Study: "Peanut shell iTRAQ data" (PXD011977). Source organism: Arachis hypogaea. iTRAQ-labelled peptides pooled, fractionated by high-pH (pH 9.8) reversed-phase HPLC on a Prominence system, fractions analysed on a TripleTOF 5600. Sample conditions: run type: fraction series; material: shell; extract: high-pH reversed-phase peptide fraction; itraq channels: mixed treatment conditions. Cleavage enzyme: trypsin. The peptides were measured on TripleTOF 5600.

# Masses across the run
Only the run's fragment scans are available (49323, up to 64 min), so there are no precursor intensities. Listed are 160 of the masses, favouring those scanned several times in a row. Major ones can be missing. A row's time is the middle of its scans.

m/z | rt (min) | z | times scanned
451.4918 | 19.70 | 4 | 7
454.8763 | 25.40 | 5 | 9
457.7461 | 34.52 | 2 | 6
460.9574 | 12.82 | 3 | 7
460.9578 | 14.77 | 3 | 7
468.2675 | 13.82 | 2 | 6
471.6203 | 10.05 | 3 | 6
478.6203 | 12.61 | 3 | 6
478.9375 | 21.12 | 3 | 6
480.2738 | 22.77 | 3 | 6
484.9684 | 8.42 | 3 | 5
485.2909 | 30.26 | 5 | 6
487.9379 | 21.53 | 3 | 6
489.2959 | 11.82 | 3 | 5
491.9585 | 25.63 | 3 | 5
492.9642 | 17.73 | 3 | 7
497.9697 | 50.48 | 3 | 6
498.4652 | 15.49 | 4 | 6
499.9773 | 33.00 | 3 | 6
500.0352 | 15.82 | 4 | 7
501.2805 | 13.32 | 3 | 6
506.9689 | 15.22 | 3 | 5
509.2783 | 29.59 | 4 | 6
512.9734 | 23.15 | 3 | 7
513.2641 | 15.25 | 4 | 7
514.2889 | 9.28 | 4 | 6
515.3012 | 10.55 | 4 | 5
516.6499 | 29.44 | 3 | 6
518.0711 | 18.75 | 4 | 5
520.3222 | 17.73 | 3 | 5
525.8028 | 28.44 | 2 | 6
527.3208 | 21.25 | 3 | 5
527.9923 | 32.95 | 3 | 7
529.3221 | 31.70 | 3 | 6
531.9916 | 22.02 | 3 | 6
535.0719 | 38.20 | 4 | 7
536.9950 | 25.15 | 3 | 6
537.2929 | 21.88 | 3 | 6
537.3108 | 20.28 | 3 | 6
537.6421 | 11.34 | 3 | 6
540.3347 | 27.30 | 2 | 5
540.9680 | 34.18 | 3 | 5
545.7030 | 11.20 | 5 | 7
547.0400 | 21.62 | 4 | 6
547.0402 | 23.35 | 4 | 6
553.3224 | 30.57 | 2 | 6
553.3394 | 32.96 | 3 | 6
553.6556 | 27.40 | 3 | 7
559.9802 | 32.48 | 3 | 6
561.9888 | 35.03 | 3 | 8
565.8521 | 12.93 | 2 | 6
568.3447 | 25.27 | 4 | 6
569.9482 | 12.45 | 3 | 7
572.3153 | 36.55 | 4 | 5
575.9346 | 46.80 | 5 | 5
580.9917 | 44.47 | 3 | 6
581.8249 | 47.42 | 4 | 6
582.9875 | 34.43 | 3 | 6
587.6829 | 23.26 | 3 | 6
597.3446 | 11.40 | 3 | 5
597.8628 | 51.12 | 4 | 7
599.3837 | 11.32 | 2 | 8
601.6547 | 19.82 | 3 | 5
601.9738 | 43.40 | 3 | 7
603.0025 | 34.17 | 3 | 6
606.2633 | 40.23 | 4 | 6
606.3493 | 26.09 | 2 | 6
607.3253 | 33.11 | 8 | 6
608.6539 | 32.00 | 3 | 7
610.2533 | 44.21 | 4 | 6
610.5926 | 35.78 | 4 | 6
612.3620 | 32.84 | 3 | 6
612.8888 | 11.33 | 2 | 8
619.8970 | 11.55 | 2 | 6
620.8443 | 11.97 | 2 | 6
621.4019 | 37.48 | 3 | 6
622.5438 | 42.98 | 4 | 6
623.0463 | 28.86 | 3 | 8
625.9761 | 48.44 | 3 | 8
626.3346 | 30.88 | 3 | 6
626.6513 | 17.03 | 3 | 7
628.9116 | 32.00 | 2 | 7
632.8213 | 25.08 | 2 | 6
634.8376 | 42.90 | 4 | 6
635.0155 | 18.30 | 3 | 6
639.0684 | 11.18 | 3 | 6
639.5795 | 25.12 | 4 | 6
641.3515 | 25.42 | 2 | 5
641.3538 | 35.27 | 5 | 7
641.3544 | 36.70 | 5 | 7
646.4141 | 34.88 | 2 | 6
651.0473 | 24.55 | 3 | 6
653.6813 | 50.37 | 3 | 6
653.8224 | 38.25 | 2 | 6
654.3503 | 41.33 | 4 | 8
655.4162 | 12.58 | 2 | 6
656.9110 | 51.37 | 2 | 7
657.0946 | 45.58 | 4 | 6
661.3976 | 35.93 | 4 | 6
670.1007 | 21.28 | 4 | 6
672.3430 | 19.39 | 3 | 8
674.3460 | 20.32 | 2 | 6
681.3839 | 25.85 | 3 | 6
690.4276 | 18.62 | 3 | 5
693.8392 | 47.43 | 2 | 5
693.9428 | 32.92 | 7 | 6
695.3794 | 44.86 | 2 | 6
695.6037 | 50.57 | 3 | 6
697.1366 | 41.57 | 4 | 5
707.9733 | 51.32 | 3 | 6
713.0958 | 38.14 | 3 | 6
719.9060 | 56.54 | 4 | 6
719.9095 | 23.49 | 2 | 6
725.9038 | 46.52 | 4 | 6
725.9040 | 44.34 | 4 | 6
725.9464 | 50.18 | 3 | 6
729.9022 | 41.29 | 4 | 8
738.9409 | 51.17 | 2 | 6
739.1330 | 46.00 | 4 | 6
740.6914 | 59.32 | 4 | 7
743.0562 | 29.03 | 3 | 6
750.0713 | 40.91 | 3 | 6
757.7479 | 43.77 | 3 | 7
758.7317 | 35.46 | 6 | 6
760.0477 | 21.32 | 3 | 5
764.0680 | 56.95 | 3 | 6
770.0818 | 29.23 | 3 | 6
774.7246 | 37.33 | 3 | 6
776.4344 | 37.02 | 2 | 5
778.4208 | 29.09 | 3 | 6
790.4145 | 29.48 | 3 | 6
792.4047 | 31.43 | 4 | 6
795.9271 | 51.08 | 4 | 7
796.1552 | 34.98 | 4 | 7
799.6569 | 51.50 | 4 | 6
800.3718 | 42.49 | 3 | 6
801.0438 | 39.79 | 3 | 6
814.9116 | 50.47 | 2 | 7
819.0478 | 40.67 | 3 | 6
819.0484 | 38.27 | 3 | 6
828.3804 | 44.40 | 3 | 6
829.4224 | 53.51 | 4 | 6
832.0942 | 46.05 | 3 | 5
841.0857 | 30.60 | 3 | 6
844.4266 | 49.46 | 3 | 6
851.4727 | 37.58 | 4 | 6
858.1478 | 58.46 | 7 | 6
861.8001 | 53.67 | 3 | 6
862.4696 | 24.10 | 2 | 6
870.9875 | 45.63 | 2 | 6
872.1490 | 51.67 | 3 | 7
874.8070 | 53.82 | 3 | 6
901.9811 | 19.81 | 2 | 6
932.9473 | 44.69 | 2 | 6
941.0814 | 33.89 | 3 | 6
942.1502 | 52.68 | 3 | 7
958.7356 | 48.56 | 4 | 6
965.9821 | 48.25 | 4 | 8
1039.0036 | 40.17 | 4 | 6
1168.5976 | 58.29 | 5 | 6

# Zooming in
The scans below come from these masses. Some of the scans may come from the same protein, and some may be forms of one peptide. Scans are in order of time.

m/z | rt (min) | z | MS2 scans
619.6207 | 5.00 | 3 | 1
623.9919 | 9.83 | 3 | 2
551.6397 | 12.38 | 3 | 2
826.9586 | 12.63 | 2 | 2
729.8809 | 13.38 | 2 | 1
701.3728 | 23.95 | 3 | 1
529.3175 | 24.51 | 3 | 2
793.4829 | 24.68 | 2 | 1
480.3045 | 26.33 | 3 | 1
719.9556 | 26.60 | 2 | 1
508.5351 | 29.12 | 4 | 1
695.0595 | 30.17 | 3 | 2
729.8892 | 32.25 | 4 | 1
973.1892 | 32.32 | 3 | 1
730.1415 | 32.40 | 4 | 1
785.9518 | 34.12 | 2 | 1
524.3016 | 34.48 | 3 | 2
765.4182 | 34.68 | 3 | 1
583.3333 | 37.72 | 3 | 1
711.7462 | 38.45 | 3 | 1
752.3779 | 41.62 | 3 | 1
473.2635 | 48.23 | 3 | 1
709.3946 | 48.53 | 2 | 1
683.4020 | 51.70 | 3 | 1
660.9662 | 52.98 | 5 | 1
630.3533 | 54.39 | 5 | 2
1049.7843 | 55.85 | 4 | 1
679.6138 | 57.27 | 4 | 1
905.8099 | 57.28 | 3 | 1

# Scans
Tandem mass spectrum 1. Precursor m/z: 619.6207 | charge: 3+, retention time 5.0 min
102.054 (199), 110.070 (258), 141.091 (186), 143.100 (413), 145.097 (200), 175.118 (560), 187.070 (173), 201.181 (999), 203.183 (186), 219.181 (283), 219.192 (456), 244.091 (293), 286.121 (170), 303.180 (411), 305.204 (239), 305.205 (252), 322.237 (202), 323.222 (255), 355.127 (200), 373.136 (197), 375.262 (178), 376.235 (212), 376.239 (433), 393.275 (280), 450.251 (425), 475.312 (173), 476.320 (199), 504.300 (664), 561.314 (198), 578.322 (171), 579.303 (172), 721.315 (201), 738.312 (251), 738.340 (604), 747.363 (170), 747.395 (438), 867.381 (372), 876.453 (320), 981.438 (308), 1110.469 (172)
Peak labels: 175.118 [y1 +R], 303.180 [y2 +Q], 450.251 [y3 +F], 738.340 [y5 +C[Carbamidomethyl]Q], 867.381 [y6 +E], 981.438 [y7 +N], 1110.469 [y8 +E], 747.395 [b4], 876.453 [b5 +E], 721.315 [y5-NH3], 355.127 [internal EEN-H2O], 373.136 [internal EEN]
Proposed peptide: [iTRAQ8plex]-QQGEENEC[Carbamidomethyl]QFQR
Probability correct: 0.99

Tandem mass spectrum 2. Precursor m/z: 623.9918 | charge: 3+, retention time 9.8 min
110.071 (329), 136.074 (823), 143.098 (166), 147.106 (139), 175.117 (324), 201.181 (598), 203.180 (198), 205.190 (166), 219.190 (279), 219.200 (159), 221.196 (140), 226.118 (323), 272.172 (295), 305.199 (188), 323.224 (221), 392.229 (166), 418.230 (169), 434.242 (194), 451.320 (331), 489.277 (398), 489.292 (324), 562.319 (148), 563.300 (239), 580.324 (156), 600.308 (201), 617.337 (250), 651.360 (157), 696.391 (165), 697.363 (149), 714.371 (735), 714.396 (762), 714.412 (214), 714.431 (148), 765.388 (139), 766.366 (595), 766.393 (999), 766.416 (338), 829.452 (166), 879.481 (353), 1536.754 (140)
Peak labels: 175.117 [y1 +R], 489.277 [y5], 617.337 [y6 +Q], 714.396 [y7 +P], 580.324 [b3 +[iTRAQ8plex]-STS], 651.360 [b4 +A], 766.393 [b5 +D], 879.481 [b6 +I], 600.308 [y6-NH3], 696.391 [y7-H2O], 697.363 [y7-NH3], 562.319 [b3-H2O], 226.118 [internal PQ], 136.074 [imm Y]
Proposed peptide: [iTRAQ8plex]-STSADIYNPQAGSVR
Probability correct: 0.99

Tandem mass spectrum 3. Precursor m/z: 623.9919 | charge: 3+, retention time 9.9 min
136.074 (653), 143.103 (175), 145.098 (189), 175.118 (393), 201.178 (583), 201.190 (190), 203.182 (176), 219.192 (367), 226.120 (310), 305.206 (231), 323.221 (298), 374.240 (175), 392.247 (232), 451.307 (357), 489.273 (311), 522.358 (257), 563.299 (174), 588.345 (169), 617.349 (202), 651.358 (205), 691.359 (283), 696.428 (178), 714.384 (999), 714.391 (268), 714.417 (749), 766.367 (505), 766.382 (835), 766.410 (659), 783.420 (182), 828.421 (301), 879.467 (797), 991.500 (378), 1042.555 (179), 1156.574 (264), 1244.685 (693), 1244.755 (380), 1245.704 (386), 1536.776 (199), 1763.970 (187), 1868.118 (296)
Same precursor as scan 2 and at about the same time. Recurring here: scan 2's b4, b5, b6, y1, y5 and y7.
Peak labels: 175.118 [y1 +R], 489.273 [y5], 714.391 [y7 +PQ], 828.421 [y8 +N], 991.500 [y9 +Y], 392.247 [b1 +[iTRAQ8plex]-S], 651.358 [b4 +TSA], 766.382 [b5 +D], 879.467 [b6 +I], 1042.555 [b7 +Y], 1156.574 [b8 +N], 136.074 [imm Y]
Proposed peptide: [iTRAQ8plex]-STSADIYNPQAGSVR
Probability correct: 0.99

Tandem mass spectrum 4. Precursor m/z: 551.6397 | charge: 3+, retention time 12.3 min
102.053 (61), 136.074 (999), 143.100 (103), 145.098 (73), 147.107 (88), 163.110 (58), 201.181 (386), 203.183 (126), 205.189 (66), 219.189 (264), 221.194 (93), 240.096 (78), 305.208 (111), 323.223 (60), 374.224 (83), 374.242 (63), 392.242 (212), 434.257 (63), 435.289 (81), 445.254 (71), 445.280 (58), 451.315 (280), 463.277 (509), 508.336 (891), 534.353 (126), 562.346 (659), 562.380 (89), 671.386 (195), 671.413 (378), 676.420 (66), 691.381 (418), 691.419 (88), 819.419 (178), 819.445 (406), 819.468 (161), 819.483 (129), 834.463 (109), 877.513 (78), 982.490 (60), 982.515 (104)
Peak labels: 451.315 [y1 +K[iTRAQ8plex]], 508.336 [y2 +G], 834.463 [y4 +YY], 392.242 [b1 +[iTRAQ8plex]-S], 463.277 [b2 +A], 562.346 [b3 +V], 691.381 [b4 +E], 819.445 [b5 +Q], 982.515 [b6 +Y], 435.289 [a2], 534.353 [a3], 102.053 [imm E], 136.074 [imm Y]
Proposed peptide: [iTRAQ8plex]-SAVEQYYGK[iTRAQ8plex]
Probability correct: 0.99

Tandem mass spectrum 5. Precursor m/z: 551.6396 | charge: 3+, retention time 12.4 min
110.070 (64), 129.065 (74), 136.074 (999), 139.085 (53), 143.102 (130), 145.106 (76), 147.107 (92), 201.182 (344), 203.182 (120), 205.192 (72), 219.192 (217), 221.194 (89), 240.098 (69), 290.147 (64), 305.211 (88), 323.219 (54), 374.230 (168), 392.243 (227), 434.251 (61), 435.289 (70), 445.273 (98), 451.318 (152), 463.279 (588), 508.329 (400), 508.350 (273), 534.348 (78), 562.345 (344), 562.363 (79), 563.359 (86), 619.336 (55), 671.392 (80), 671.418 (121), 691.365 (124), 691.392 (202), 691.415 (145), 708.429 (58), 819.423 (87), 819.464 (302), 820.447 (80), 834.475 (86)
The same precursor as scan 4 and at about the same time. The peaks in common include scan 4's b1, b2, b3, b4, b5, y1 and y4.
Peak labels: 451.318 [y1 +K[iTRAQ8plex]], 508.350 [y2 +G], 671.392 [y3 +Y], 834.475 [y4 +Y], 392.243 [b1 +[iTRAQ8plex]-S], 463.279 [b2 +A], 562.345 [b3 +V], 691.392 [b4 +E], 819.464 [b5 +Q], 445.273 [b2-H2O], 435.289 [a2], 534.348 [a3], 136.074 [imm Y], 305.211 [whole tag]
Proposed peptide: [iTRAQ8plex]-SAVEQYYGK[iTRAQ8plex]
Probability correct: 0.99

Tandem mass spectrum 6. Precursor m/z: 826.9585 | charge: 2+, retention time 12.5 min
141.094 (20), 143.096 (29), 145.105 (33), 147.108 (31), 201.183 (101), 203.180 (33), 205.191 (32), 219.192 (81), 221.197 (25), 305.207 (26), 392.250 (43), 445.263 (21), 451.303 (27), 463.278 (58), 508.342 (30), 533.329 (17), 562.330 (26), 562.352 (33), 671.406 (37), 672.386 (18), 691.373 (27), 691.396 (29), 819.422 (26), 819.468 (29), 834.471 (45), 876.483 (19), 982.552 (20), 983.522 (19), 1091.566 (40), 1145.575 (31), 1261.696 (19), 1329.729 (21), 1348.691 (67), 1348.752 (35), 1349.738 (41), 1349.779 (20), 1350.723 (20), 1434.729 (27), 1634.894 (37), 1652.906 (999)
Same neutral mass as scan 4, at another charge and at about the same time. Shared peaks include scan 4's b1, b2, b3, b4, y2 and y4.
Peak labels: 508.342 [y2 +GK[iTRAQ8plex]], 671.406 [y3 +Y], 834.471 [y4 +Y], 1091.566 [y6 +EQ], 1261.696 [y8 +AV], 392.250 [b1 +[iTRAQ8plex]-S], 463.278 [b2 +A], 562.352 [b3 +V], 691.396 [b4 +E], 1145.575 [b7 +QYY], 445.263 [b2-H2O]
Proposed peptide: [iTRAQ8plex]-SAVEQYYGK[iTRAQ8plex]
Probability correct: 0.99

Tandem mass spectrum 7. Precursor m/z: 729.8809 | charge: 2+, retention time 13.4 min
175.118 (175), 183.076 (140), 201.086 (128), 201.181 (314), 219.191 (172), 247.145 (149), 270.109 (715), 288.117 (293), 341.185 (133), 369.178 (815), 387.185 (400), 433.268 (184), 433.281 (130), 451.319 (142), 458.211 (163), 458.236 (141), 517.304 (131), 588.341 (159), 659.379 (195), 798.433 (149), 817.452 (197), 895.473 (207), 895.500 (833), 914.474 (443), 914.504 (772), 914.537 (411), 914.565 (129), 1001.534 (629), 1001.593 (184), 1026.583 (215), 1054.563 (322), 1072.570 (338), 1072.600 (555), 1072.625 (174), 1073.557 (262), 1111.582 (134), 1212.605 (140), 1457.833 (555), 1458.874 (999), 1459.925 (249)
Peak labels: 175.118 [y1 +R], 798.433 [y7], 895.500 [y8 +P], 1111.582 [y10 +SE], 1212.605 [y11 +T], 247.145 [b2 +FV]
Proposed peptide: FVTSEPPEVVQAR
Probability correct: 0.80
Could also be: none of these [0.20]

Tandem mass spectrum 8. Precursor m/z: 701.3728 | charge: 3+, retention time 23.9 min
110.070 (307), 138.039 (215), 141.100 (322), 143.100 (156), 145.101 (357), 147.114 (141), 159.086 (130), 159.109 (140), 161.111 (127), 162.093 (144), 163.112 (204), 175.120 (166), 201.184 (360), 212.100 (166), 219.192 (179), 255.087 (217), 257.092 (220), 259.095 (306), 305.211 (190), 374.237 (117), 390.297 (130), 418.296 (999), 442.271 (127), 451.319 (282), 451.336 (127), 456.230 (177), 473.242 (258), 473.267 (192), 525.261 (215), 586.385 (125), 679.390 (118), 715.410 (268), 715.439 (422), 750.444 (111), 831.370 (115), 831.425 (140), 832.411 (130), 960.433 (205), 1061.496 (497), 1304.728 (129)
Peak labels: 175.120 [y1 +R], 473.242 [y4 +PNS], 960.433 [y8], 1061.496 [y9 +T], 418.296 [b1 +[iTRAQ8plex]-L], 586.385 [b3 +PA], 715.439 [b4 +E], 390.297 [a1], 305.211 [whole tag]
Proposed peptide: [iTRAQ8plex]-LPAELNVTETQEPNSR
Probability correct: 0.90

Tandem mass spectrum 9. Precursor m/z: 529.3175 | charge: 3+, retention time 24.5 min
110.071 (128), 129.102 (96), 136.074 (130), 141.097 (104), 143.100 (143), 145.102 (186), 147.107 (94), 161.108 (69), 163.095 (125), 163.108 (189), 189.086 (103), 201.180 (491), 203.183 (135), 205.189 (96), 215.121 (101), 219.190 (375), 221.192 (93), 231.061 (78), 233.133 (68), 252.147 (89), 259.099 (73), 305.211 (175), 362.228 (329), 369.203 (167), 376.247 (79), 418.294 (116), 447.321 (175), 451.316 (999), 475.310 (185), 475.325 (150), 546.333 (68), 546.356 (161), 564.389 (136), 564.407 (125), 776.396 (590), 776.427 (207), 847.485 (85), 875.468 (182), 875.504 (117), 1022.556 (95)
Peak labels: 451.316 [y1 +K[iTRAQ8plex]], 564.407 [y2 +I], 362.228 [b1 +[iTRAQ8plex]-G], 475.325 [b2 +L], 546.356 [b3 +A], 776.396 [b5 +N[Deamidated]D], 875.468 [b6 +V], 1022.556 [b7 +F], 447.321 [a2], 847.485 [a6], 305.211 [whole tag]
Proposed peptide: [iTRAQ8plex]-GLAN[Deamidated]DVFIK[iTRAQ8plex]
Probability correct: 0.95

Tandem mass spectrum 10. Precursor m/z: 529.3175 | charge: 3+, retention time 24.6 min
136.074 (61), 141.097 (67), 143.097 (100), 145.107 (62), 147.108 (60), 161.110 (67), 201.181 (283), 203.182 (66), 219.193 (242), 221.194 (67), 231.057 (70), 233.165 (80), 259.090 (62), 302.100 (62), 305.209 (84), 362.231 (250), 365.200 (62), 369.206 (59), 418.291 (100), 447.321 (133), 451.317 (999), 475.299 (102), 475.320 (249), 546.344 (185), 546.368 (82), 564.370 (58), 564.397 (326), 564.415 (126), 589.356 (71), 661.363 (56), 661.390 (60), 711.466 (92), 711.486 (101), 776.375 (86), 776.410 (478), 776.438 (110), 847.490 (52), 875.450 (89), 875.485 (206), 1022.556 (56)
Same precursor as scan 9 and at about the same time. Recurring here: scan 9's b1, b2, b3, b5, b6, b7, y1 and y2.
Peak labels: 451.317 [y1 +K[iTRAQ8plex]], 564.397 [y2 +I], 711.466 [y3 +F], 362.231 [b1 +[iTRAQ8plex]-G], 475.320 [b2 +L], 546.344 [b3 +A], 661.390 [b4 +N[Deamidated]], 776.410 [b5 +D], 875.485 [b6 +V], 1022.556 [b7 +F], 447.321 [a2], 302.100 [internal AN[Deamidated]D]
Proposed peptide: [iTRAQ8plex]-GLAN[Deamidated]DVFIK[iTRAQ8plex]
Probability correct: 0.98

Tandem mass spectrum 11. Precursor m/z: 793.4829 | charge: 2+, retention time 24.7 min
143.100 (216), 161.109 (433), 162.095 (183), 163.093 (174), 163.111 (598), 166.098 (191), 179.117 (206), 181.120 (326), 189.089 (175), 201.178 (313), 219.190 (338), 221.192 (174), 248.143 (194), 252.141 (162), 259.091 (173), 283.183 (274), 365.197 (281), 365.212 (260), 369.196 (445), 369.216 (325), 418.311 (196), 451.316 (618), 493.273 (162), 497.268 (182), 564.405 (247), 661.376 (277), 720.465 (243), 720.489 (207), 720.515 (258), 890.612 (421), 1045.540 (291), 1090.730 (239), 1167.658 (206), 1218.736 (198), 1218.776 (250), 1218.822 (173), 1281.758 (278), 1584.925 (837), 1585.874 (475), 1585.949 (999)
Peak labels: none made
Proposed peptide: no confident match

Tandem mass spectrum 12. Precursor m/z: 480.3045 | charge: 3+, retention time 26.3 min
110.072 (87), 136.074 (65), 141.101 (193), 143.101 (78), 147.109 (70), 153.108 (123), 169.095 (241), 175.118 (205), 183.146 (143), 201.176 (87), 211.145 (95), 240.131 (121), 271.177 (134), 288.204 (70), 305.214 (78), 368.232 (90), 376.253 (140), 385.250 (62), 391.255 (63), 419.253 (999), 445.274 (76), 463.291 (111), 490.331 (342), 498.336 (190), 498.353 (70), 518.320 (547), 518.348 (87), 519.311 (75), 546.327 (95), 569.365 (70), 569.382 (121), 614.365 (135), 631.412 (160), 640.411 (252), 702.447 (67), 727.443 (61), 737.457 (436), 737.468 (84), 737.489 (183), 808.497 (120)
Peak labels: 175.118 [y1 +R], 288.204 [y2 +L], 498.336 [y4 +PI], 569.382 [y5 +A], 640.411 [y6 +A], 737.468 [y7 +P], 808.497 [y8 +A], 419.253 [b1 +[iTRAQ8plex]-N], 518.320 [b2 +V], 631.412 [b3 +L], 702.447 [b4 +A], 271.177 [y2-NH3], 391.255 [a1], 490.331 [a2], 141.101 [internal AP-CO], 169.095 [internal AP], 211.145 [internal PI], 240.131 [internal APA], 305.214 [whole tag]
Proposed peptide: [iTRAQ8plex]-NVLAPAAPILR
Probability correct: 0.99

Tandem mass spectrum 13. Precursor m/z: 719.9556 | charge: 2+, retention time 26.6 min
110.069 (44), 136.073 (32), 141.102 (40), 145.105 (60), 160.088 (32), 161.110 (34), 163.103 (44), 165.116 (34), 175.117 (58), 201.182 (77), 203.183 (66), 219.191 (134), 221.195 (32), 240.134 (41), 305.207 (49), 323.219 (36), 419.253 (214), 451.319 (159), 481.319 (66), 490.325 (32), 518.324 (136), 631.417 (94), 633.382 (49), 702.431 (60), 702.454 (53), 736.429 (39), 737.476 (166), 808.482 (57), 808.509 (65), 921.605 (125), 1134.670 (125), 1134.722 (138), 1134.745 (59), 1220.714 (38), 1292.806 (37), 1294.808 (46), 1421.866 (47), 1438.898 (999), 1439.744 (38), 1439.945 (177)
The same neutral mass as scan 12, in a different charge state and at about the same time. Shared peaks include scan 12's b1, b2, b3, b4, y1, y7 and y8.
Peak labels: 175.117 [y1 +R], 737.476 [y7], 808.509 [y8 +A], 921.605 [y9 +L], 419.253 [b1 +[iTRAQ8plex]-N], 518.324 [b2 +V], 631.417 [b3 +L], 702.454 [b4 +A], 481.319 [y4-NH3], 1134.670 [b9-NH3], 490.325 [a2], 240.134 [internal APA]
Proposed peptide: [iTRAQ8plex]-NVLAPAAPILR
Probability correct: 0.99

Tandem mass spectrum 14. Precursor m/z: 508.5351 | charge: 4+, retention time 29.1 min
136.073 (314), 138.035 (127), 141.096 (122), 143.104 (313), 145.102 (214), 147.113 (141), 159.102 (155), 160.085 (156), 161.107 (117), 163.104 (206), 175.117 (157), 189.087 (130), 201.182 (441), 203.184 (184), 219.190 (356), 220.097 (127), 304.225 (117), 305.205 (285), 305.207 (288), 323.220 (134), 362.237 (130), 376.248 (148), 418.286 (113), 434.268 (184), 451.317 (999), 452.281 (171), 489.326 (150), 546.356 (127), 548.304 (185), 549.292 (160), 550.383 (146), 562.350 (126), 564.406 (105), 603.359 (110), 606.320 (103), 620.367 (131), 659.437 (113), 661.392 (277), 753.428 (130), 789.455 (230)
Peak labels: 451.317 [y1 +K[iTRAQ8plex]], 550.383 [y2 +V], 434.268 [b1 +[iTRAQ8plex]-E], 548.304 [b2 +N], 661.392 [b3 +L], 789.455 [b4 +Q]
Proposed peptide: [iTRAQ8plex]-ENLQFSTEDLVK[iTRAQ8plex]
Probability correct: 0.90

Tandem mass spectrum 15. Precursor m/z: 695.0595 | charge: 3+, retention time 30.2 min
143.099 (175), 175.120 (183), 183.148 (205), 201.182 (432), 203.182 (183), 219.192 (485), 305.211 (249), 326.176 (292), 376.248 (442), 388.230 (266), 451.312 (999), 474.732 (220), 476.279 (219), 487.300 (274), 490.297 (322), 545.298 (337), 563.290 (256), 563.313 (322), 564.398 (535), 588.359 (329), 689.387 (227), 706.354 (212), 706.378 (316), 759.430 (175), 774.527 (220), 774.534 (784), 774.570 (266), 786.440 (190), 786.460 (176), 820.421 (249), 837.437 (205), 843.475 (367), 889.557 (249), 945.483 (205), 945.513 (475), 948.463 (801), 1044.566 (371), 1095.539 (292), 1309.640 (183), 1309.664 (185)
Peak labels: 451.312 [y1 +K[iTRAQ8plex]], 564.398 [y2 +L], 774.534 [y4 +PL], 889.557 [y5 +D], 376.248 [b1 +[iTRAQ8plex]-A], 490.297 [b2 +N], 706.378 [b4 +TD], 820.421 [b5 +N], 948.463 [b6 +Q], 1095.539 [b7 +F], 1309.640 [b9 +VD], 689.387 [prec-NH3^3+], 305.211 [whole tag]
Proposed peptide: [iTRAQ8plex]-ANTDNQFVDPLLK[iTRAQ8plex]
Probability correct: 0.99

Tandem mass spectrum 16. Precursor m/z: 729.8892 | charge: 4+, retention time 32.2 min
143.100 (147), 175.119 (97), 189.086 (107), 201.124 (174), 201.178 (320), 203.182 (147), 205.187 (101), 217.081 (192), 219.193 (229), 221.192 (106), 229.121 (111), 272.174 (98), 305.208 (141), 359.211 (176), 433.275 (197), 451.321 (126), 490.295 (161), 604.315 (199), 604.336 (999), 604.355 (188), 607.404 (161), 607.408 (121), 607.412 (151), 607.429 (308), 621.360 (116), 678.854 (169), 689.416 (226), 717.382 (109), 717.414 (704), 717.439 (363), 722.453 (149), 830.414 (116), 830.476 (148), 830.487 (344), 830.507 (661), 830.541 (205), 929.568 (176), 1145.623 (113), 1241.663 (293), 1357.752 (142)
Peak labels: 175.119 [y1 +R], 607.412 [y2 +K[iTRAQ8plex]], 722.453 [y3 +D], 1241.663 [y8], 433.275 [b1 +[iTRAQ8plex]-Q], 490.295 [b2 +G], 604.336 [b3 +N], 717.414 [b4 +L], 830.507 [b5 +L], 929.568 [b6 +V], 189.086 [internal ST], 201.124 [internal VT], 217.081 [internal TD]
Proposed peptide: [iTRAQ8plex]-QGNLLVTDLDSTNGTFVDDK[iTRAQ8plex]R
Probability correct: 0.99

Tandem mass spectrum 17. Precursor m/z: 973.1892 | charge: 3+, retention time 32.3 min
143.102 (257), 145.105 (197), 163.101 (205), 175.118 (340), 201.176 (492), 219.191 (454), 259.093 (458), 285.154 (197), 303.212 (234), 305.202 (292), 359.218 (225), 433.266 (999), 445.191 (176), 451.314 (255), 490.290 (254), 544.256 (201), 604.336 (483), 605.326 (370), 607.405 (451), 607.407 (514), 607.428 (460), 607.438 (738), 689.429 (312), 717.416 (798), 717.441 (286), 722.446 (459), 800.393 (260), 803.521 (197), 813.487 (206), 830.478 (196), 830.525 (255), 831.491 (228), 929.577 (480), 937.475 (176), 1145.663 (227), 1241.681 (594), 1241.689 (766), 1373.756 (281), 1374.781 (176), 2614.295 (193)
Compared with scan 16, the neutral mass is about 1.02 Da heavier. The peaks in common include scan 16's b1, b2, b3, b4, b6, y1, y3 and y8.
Peak labels: 175.118 [y1 +R], 607.428 [y2 +K[iTRAQ8plex]], 722.446 [y3 +D], 1241.681 [y8], 433.266 [b1 +[iTRAQ8plex]-Q], 490.290 [b2 +G], 604.336 [b3 +N], 717.416 [b4 +L], 929.577 [b6 +LV], 1145.663 [b8 +TD], 1373.756 [b10 +LD], 813.487 [b5-NH3], 1241.689 [b9-NH3], 689.429 [a4], 285.154 [internal GNL], 445.191 [internal TDLD]
Proposed peptide: [iTRAQ8plex]-QGNLLVTDLDSTN[Deamidated]GTFVDDK[iTRAQ8plex]R
Probability correct: 0.65
Could also be: [iTRAQ8plex]-QGNLLVTDLDSTNGTFVDDK[iTRAQ8plex]R selected as M+1 [0.25]
The 1 Da shift has two readings: isotope or deamidation.

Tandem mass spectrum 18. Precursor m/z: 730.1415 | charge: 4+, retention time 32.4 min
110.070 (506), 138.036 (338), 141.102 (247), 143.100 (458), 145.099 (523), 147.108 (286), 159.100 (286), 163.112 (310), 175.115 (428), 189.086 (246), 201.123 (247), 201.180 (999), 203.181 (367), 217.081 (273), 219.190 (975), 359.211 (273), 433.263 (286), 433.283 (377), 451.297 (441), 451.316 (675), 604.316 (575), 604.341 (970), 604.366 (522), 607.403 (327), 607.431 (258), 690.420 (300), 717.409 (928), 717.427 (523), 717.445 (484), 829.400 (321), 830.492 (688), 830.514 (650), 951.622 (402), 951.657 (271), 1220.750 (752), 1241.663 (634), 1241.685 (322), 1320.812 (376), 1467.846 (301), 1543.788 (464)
Against scan 16, the neutral mass is about 1.01 Da heavier. Shared peaks include scan 16's b1, b3, b4, b5 and y8.
Peak labels: 607.431 [y2 +K[iTRAQ8plex]R], 1241.685 [y8], 433.283 [b1 +[iTRAQ8plex]-Q], 604.341 [b3 +GN], 717.427 [b4 +L], 830.514 [b5 +L]
Proposed peptide: [iTRAQ8plex]-QGNLLVTDLDSTN[Deamidated]GTFVDDK[iTRAQ8plex]R
Probability correct: 0.55
Could also be: [iTRAQ8plex]-QGNLLVTDLDSTNGTFVDDK[iTRAQ8plex]R selected as M+1 [0.30]
The 1 Da shift has two readings: isotope or deamidation.

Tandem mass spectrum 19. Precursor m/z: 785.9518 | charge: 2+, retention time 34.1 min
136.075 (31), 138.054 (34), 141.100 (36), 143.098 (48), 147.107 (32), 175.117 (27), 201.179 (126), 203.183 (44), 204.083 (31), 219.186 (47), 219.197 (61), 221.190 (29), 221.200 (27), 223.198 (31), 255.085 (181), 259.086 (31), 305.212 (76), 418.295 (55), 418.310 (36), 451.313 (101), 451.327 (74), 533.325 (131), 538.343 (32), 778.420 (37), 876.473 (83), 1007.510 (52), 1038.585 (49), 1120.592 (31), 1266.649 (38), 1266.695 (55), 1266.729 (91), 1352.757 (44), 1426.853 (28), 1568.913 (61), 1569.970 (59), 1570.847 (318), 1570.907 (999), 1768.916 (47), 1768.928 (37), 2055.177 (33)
Peak labels: 451.313 [y1 +K[iTRAQ8plex]], 1038.585 [y6], 418.295 [b1 +[iTRAQ8plex]-L], 533.325 [b2 +D], 876.473 [b5 +LDD], 1007.510 [b6 +M], 1120.592 [b7 +I], 1570.907 [prec], 305.212 [whole tag]
Proposed peptide: [iTRAQ8plex]-LDLDDMIK[iTRAQ8plex]
Probability correct: 0.90

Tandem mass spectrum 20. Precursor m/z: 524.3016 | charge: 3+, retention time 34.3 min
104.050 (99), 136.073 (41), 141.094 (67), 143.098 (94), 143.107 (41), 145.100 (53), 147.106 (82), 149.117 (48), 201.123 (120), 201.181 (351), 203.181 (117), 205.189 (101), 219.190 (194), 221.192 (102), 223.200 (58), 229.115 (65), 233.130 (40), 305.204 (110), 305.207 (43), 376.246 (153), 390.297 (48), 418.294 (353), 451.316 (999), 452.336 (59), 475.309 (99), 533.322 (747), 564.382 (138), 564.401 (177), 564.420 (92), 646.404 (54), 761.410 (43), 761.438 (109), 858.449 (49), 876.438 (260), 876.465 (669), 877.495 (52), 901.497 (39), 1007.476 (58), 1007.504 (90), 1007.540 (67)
Same neutral mass as scan 19, in a different charge state and at about the same time. Shared peaks include scan 19's b1, b2, b5, b6 and y1.
Peak labels: 451.316 [y1 +K[iTRAQ8plex]], 564.401 [y2 +I], 418.294 [b1 +[iTRAQ8plex]-L], 533.322 [b2 +D], 646.404 [b3 +L], 761.438 [b4 +D], 876.465 [b5 +D], 1007.504 [b6 +M], 858.449 [b5-H2O], 390.297 [a1], 201.123 [internal DL-CO], 229.115 [internal DL], 104.050 [imm M]
Proposed peptide: [iTRAQ8plex]-LDLDDMIK[iTRAQ8plex]
Probability correct: 0.99

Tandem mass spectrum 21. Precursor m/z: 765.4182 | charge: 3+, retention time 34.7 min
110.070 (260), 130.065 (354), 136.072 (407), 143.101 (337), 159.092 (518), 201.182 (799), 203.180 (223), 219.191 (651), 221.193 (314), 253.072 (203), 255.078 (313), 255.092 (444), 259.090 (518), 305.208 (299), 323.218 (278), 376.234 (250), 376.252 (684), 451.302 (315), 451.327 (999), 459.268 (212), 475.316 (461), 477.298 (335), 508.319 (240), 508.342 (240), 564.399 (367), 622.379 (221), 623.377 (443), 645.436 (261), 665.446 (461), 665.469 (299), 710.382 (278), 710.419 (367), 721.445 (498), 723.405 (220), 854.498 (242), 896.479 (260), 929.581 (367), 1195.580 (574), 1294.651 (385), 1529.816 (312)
Peak labels: 451.327 [y1 +K[iTRAQ8plex]], 564.399 [y2 +I], 665.446 [y3 +T], 376.252 [b1 +[iTRAQ8plex]-A], 475.316 [b2 +V], 622.379 [b3 +F], 721.445 [b4 +V], 1195.580 [b8], 1294.651 [b9 +V]
Proposed peptide: [iTRAQ8plex]-AVFVDEDDVATYTIK[iTRAQ8plex]
Probability correct: 0.99

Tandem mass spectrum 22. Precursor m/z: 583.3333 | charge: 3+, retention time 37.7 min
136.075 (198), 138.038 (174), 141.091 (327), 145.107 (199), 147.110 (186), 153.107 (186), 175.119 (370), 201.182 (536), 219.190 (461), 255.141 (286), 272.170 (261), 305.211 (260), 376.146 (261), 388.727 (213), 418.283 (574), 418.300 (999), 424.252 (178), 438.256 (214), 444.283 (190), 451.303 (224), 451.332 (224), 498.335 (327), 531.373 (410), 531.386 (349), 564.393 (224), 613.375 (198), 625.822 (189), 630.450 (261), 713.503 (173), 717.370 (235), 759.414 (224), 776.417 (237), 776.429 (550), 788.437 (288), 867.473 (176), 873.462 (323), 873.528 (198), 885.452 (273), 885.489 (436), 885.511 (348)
Peak labels: 175.119 [y1 +R], 272.170 [y2 +P], 498.335 [y4 +LL], 613.375 [y5 +D], 776.429 [b3 +[iTRAQ8plex]-RWE], 388.727 [b3^2+], 438.256 [b4^2+ +V], 625.822 [b7^2+ +PYD], 255.141 [y2-NH3], 759.414 [b3-NH3], 376.146 [internal PYD], 136.075 [imm Y], 305.211 [whole tag]
Proposed peptide: [iTRAQ8plex]-RWEVPYDLLPR
Probability correct: 0.99

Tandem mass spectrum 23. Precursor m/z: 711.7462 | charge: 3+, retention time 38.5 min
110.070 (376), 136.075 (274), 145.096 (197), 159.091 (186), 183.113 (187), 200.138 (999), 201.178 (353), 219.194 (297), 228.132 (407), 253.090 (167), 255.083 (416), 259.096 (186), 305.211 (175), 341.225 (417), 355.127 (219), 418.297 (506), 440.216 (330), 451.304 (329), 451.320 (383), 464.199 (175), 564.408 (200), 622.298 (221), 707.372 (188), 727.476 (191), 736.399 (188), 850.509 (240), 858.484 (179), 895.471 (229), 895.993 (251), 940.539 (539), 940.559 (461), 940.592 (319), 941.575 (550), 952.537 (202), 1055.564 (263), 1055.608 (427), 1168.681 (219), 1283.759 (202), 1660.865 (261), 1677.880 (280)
Peak labels: 451.320 [y1 +K[iTRAQ8plex]], 1283.759 [y8], 858.484 [y12^2+], 418.297 [b1 +[iTRAQ8plex]-L], 850.509 [b5], 1055.608 [y6-H2O], 1168.681 [y7-H2O], 110.070 [imm H], 136.075 [imm Y], 159.091 [imm W]
Proposed peptide: [iTRAQ8plex]-LPTYAPLLWDHAK[iTRAQ8plex]
Probability correct: 0.55
Could also be: none of these [0.45]

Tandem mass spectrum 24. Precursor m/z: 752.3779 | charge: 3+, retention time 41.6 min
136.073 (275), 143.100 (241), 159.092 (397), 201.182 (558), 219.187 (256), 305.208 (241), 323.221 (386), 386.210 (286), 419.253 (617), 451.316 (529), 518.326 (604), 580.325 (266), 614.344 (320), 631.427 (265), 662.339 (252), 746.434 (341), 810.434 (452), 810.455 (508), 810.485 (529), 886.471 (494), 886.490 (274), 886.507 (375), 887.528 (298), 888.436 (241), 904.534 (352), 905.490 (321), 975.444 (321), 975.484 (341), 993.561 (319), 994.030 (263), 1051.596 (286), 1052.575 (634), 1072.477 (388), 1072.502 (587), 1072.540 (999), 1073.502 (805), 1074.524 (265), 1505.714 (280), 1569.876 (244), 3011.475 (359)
Peak labels: none made
Proposed peptide: no peptide assigned

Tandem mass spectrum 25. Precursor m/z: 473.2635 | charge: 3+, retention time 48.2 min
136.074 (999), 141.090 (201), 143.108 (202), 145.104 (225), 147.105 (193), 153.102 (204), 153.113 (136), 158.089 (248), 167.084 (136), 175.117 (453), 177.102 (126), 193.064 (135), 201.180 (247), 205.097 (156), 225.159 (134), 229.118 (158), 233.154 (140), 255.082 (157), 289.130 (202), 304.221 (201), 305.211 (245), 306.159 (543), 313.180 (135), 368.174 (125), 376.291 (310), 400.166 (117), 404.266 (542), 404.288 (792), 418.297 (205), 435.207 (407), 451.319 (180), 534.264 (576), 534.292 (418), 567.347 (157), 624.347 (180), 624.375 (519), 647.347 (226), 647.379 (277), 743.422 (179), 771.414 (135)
Peak labels: 175.117 [y1 +R], 306.159 [y2 +M], 435.207 [y3 +E], 534.264 [y4 +V], 647.347 [y5 +I], 404.288 [b1 +[iTRAQ8plex]-V], 567.347 [b2 +Y], 624.375 [b3 +G], 289.130 [y2-NH3], 376.291 [a1], 177.102 [internal GF-CO], 205.097 [internal GF], 229.118 [internal VE], 136.074 [imm Y], 305.211 [whole tag]
Proposed peptide: [iTRAQ8plex]-VYGFIVEMR
Probability correct: 0.99

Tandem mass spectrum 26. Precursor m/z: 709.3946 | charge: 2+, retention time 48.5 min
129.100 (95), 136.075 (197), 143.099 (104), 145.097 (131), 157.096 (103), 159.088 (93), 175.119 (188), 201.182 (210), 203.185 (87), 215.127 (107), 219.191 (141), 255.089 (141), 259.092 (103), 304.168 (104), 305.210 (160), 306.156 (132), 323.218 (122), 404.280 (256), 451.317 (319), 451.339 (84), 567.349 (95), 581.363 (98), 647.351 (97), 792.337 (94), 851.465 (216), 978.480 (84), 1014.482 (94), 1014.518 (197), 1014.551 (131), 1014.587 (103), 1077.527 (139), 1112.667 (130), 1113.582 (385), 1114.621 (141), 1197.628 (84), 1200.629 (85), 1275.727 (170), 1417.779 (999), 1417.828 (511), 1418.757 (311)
The same neutral mass as scan 25, in a different charge state and at about the same time. Shared peaks include that scan's b1, b2, y1, y2 and y5.
Peak labels: 175.119 [y1 +R], 306.156 [y2 +M], 647.351 [y5 +IVE], 1014.518 [y8 +YGF], 404.280 [b1 +[iTRAQ8plex]-V], 567.349 [b2 +Y], 1417.779 [prec], 136.075 [imm Y], 305.210 [whole tag]
Proposed peptide: [iTRAQ8plex]-VYGFIVEMR
Probability correct: 0.99

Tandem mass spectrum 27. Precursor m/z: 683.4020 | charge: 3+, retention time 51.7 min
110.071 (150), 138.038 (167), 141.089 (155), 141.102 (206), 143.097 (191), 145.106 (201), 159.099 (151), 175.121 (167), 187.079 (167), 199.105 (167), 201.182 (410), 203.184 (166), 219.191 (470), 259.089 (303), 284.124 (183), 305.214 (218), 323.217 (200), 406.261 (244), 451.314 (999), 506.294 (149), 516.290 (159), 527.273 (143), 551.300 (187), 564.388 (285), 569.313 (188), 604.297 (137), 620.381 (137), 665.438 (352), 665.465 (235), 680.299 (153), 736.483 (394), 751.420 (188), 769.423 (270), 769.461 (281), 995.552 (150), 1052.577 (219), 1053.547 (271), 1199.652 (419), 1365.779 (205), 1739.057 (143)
Peak labels: 451.314 [y1 +K[iTRAQ8plex]], 665.438 [y3 +TL], 736.483 [y4 +A], 406.261 [b1 +[iTRAQ8plex]-T], 569.313 [b2 +Y], 769.423 [b4 +IS], 995.552 [b6 +PE], 1052.577 [b7 +G], 551.300 [b2-H2O], 751.420 [b4-H2O], 284.124 [internal PEG]
Proposed peptide: [iTRAQ8plex]-TYISPEGFLATLK[iTRAQ8plex]
Probability correct: 0.90

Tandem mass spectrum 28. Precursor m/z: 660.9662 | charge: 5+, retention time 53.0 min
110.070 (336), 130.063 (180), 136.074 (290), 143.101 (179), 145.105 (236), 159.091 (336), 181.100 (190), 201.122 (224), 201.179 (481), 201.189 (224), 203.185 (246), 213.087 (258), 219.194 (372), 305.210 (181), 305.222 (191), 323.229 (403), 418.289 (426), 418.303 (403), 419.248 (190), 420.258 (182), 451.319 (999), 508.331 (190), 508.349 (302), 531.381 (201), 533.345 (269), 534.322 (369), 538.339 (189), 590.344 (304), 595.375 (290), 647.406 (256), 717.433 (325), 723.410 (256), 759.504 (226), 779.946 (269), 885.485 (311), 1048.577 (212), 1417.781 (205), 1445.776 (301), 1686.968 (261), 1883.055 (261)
Peak labels: none made
Proposed peptide: no peptide assigned

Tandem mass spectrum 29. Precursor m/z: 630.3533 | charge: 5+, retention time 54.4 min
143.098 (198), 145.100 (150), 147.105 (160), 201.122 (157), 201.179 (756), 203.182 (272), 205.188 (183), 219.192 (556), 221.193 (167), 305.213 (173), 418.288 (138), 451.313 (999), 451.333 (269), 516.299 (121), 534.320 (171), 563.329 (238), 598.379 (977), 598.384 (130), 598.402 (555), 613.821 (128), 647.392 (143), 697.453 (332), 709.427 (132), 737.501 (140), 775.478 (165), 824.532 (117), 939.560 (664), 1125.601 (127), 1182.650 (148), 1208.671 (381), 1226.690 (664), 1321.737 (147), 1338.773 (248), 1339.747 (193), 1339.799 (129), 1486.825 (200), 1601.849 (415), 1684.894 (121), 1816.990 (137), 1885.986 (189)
Peak labels: 451.313 [y1 +K[iTRAQ8plex]], 598.384 [y2 +F], 697.453 [y3 +V], 737.501 [b1 +[iTRAQ8plex]-K[iTRAQ8plex]], 824.532 [b2 +S], 939.560 [b3 +N[Deamidated]], 563.329 [b5^2+ +GE], 1226.690 [b6 +T], 1339.747 [b7 +L], 1486.825 [b8 +F], 1601.849 [b9 +D], 1816.990 [b11 +TN], 1208.671 [b6-H2O], 1321.737 [b7-H2O], 1684.894 [b10-H2O], 1885.986 [b12-H2O], 201.122 [internal SL]
Proposed peptide: [iTRAQ8plex]-K[iTRAQ8plex]SN[Deamidated]GETLFDTNSLFSSLVFK[iTRAQ8plex]
Probability correct: 0.98

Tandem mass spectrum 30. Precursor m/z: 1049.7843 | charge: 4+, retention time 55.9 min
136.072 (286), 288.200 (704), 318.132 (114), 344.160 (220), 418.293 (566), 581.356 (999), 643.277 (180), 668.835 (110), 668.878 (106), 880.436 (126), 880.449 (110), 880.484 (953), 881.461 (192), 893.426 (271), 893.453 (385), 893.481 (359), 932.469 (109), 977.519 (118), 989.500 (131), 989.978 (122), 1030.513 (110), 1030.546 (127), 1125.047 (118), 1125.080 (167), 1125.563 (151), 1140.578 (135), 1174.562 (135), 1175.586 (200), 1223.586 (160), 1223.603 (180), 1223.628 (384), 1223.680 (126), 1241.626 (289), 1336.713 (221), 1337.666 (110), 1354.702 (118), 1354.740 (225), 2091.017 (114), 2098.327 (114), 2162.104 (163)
Peak labels: 288.200 [y2 +LR], 893.453 [y7], 1030.513 [y8 +H], 1174.562 [y10 +GS], 2091.017 [y18], 1125.047 [y20^2+ +SA], 418.293 [b1 +[iTRAQ8plex]-L], 581.356 [b2 +Y], 977.519 [b6], 1140.578 [b7 +Y], 1241.626 [b8 +T], 1354.702 [b9 +L], 1223.628 [b8-H2O], 1336.713 [b9-H2O], 136.072 [imm Y]
Proposed peptide: [iTRAQ8plex]-LYPSDPYTLYTTDISAINLNADLYGSHPVYMDLR
Probability correct: 0.90

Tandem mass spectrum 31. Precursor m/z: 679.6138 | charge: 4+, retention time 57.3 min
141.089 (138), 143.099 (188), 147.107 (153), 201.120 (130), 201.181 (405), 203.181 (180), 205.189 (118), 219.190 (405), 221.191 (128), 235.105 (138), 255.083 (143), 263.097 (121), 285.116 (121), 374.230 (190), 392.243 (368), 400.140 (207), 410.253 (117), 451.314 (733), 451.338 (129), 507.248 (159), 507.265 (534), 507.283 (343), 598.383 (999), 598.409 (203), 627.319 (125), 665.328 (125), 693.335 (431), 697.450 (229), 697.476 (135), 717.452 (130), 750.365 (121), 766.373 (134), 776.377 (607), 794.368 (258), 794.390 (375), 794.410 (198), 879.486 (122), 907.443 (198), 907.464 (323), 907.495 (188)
Compared with scan 29, the neutral mass is about 432.30 Da lighter. Shared peaks include scan 29's y1, y2 and y3. Moved by the same mass: that scan's b3 to 507.265 (b2 here), b6 to 794.390 (b5 here).
Peak labels: 451.314 [y1 +K[iTRAQ8plex]], 598.383 [y2 +F], 697.450 [y3 +V], 392.243 [b1 +[iTRAQ8plex]-S], 507.265 [b2 +N[Deamidated]], 693.335 [b4 +GE], 794.390 [b5 +T], 907.464 [b6 +L], 776.377 [b5-H2O], 201.120 [internal SL], 235.105 [internal FS]
Proposed peptide: [iTRAQ8plex]-SN[Deamidated]GETLFDTNSLFSSLVFK[iTRAQ8plex]
Probability correct: 0.90

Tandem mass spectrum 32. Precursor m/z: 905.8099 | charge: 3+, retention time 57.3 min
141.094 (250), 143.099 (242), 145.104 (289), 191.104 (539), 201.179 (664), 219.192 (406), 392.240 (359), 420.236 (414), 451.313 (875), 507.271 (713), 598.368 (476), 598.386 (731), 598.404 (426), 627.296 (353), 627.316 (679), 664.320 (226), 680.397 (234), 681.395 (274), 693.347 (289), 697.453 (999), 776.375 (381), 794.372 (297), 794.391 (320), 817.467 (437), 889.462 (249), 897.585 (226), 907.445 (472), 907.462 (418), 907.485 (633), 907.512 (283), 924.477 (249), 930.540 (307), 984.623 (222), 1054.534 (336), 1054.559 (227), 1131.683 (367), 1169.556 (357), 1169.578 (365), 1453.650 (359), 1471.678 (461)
The same neutral mass as scan 31, at another charge and at about the same time. The peaks in common include that scan's b1, b2, b4, b5, b6, y1, y2 and y3.
Peak labels: 451.313 [y1 +K[iTRAQ8plex]], 598.386 [y2 +F], 697.453 [y3 +V], 897.585 [y5 +SL], 1131.683 [y7 +FS], 392.240 [b1 +[iTRAQ8plex]-S], 507.271 [b2 +N[Deamidated]], 693.347 [b4 +GE], 794.391 [b5 +T], 907.462 [b6 +L], 1054.534 [b7 +F], 1169.556 [b8 +D], 1471.678 [b11 +TNS], 776.375 [b5-H2O], 889.462 [b6-H2O], 1453.650 [b11-H2O]
Proposed peptide: [iTRAQ8plex]-SN[Deamidated]GETLFDTNSLFSSLVFK[iTRAQ8plex]
Probability correct: 0.98

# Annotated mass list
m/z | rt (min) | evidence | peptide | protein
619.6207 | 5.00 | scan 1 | [iTRAQ8plex]-QQGEENEC[Carbamidomethyl]QFQR | Cupin type-1 domain-containing protein (A0A445CPS9)
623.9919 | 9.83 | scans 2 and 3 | [iTRAQ8plex]-STSADIYNPQAGSVR | Cupin type-1 domain-containing protein (A0A445CPS9)
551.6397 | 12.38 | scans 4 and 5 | [iTRAQ8plex]-SAVEQYYGK[iTRAQ8plex] | Sulfite reductase [ferredoxin], chloroplastic (A0A445A5G2)
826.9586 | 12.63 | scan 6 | [iTRAQ8plex]-SAVEQYYGK[iTRAQ8plex] | Sulfite reductase [ferredoxin], chloroplastic (A0A445A5G2)
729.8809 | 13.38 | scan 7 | FVTSEPPEVVQAR (uncertain) | Sulfite reductase [ferredoxin], chloroplastic (A0A445A5G2), if the peptide is right
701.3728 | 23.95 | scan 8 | [iTRAQ8plex]-LPAELNVTETQEPNSR | peptidylprolyl isomerase (A0A444YFA4)
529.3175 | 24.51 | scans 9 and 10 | [iTRAQ8plex]-GLAN[Deamidated]DVFIK[iTRAQ8plex] | Alpha-xylosidase (A0A445D029)
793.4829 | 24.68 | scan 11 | not assigned | -
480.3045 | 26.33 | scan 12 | [iTRAQ8plex]-NVLAPAAPILR | Sulfite reductase [ferredoxin], chloroplastic (A0A445A5G2)
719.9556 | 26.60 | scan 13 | [iTRAQ8plex]-NVLAPAAPILR | Sulfite reductase [ferredoxin], chloroplastic (A0A445A5G2)
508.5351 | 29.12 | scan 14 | [iTRAQ8plex]-ENLQFSTEDLVK[iTRAQ8plex] | peptidylprolyl isomerase (A0A444YFA4)
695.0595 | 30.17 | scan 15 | [iTRAQ8plex]-ANTDNQFVDPLLK[iTRAQ8plex] | a variant or close relative of accA1
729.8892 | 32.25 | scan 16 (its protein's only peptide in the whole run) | [iTRAQ8plex]-QGNLLVTDLDSTNGTFVDDK[iTRAQ8plex]R | FHA domain-containing protein (A0A444ZBC4) (rests on one peptide)
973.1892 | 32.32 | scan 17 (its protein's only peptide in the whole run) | [iTRAQ8plex]-QGNLLVTDLDSTN[Deamidated]GTFVDDK[iTRAQ8plex]R (uncertain) | FHA domain-containing protein (A0A444ZBC4) (rests on one peptide)
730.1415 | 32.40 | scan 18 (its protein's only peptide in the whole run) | [iTRAQ8plex]-QGNLLVTDLDSTN[Deamidated]GTFVDDK[iTRAQ8plex]R (uncertain) | FHA domain-containing protein (A0A444ZBC4) (rests on one peptide)
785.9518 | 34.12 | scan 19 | [iTRAQ8plex]-LDLDDMIK[iTRAQ8plex] | accA1
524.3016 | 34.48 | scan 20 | [iTRAQ8plex]-LDLDDMIK[iTRAQ8plex] | accA1
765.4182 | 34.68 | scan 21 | [iTRAQ8plex]-AVFVDEDDVATYTIK[iTRAQ8plex] | NmrA-like domain-containing protein (A0A445ETS0)
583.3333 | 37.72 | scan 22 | [iTRAQ8plex]-RWEVPYDLLPR | Alpha-xylosidase (A0A445D029) (or a close relative)
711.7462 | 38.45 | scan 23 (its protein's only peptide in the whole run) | [iTRAQ8plex]-LPTYAPLLWDHAK[iTRAQ8plex] (uncertain) | Thiamine pyrophosphokinase (A0A445E5W9), if the peptide is right (rests on one peptide)
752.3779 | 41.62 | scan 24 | not assigned | -
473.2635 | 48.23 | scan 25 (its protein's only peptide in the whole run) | [iTRAQ8plex]-VYGFIVEMR | Glutathione S-transferase (A0A444Y2J0) (rests on one peptide)
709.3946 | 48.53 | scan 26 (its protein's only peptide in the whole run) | [iTRAQ8plex]-VYGFIVEMR | Glutathione S-transferase (A0A444Y2J0) (rests on one peptide)
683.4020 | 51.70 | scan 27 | [iTRAQ8plex]-TYISPEGFLATLK[iTRAQ8plex] | NmrA-like domain-containing protein (A0A445ETS0)
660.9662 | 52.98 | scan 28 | not assigned | -
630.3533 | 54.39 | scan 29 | [iTRAQ8plex]-K[iTRAQ8plex]SN[Deamidated]GETLFDTNSLFSSLVFK[iTRAQ8plex] | Alpha-xylosidase (A0A445D029)
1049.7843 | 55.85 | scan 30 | [iTRAQ8plex]-LYPSDPYTLYTTDISAINLNADLYGSHPVYMDLR | Alpha-xylosidase (A0A445D029)
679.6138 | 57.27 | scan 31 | [iTRAQ8plex]-SN[Deamidated]GETLFDTNSLFSSLVFK[iTRAQ8plex] | Alpha-xylosidase (A0A445D029)
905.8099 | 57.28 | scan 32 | [iTRAQ8plex]-SN[Deamidated]GETLFDTNSLFSSLVFK[iTRAQ8plex] | Alpha-xylosidase (A0A445D029)

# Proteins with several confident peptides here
- Scans 1, 2 and 3: 2 peptides of Cupin type-1 domain-containing protein (Ahy_A06g027767, A0A445CPS9). These scans cover residues 25-36 and 287-301 of its 455 residues.
- Scans 4, 5, 6, 12 and 13: 2 peptides of Sulfite reductase [ferredoxin], chloroplastic (Ahy_B03g067018, A0A445A5G2). These scans cover residues 199-209 and 387-395 of its 688 residues. Scan 7 may belong here too.
- Scans 8 and 14: 2 peptides of peptidylprolyl isomerase (Ahy_B07g088718, A0A444YFA4). These scans cover residues 101-116 and 496-507 of its 556 residues.
- Scans 9, 10, 22, 29, 30, 31 and 32: 5 peptides of Alpha-xylosidase (Ahy_A05g022241, A0A445D029). These scans cover residues 92-102, 147-166, 196-229 and 414-422 of its 944 residues. 1 of the peptides could also come from a close relative.
- Scans 15, 19 and 20: 2 peptides of acetyl-CoA carboxytransferase (accA1, E6Y6R8) or of its close relatives.
- Scans 21 and 27: 2 peptides of NmrA-like domain-containing protein (Ahy_A01g003756, A0A445ETS0). These scans cover residues 191-205 and 246-258 of its 312 residues.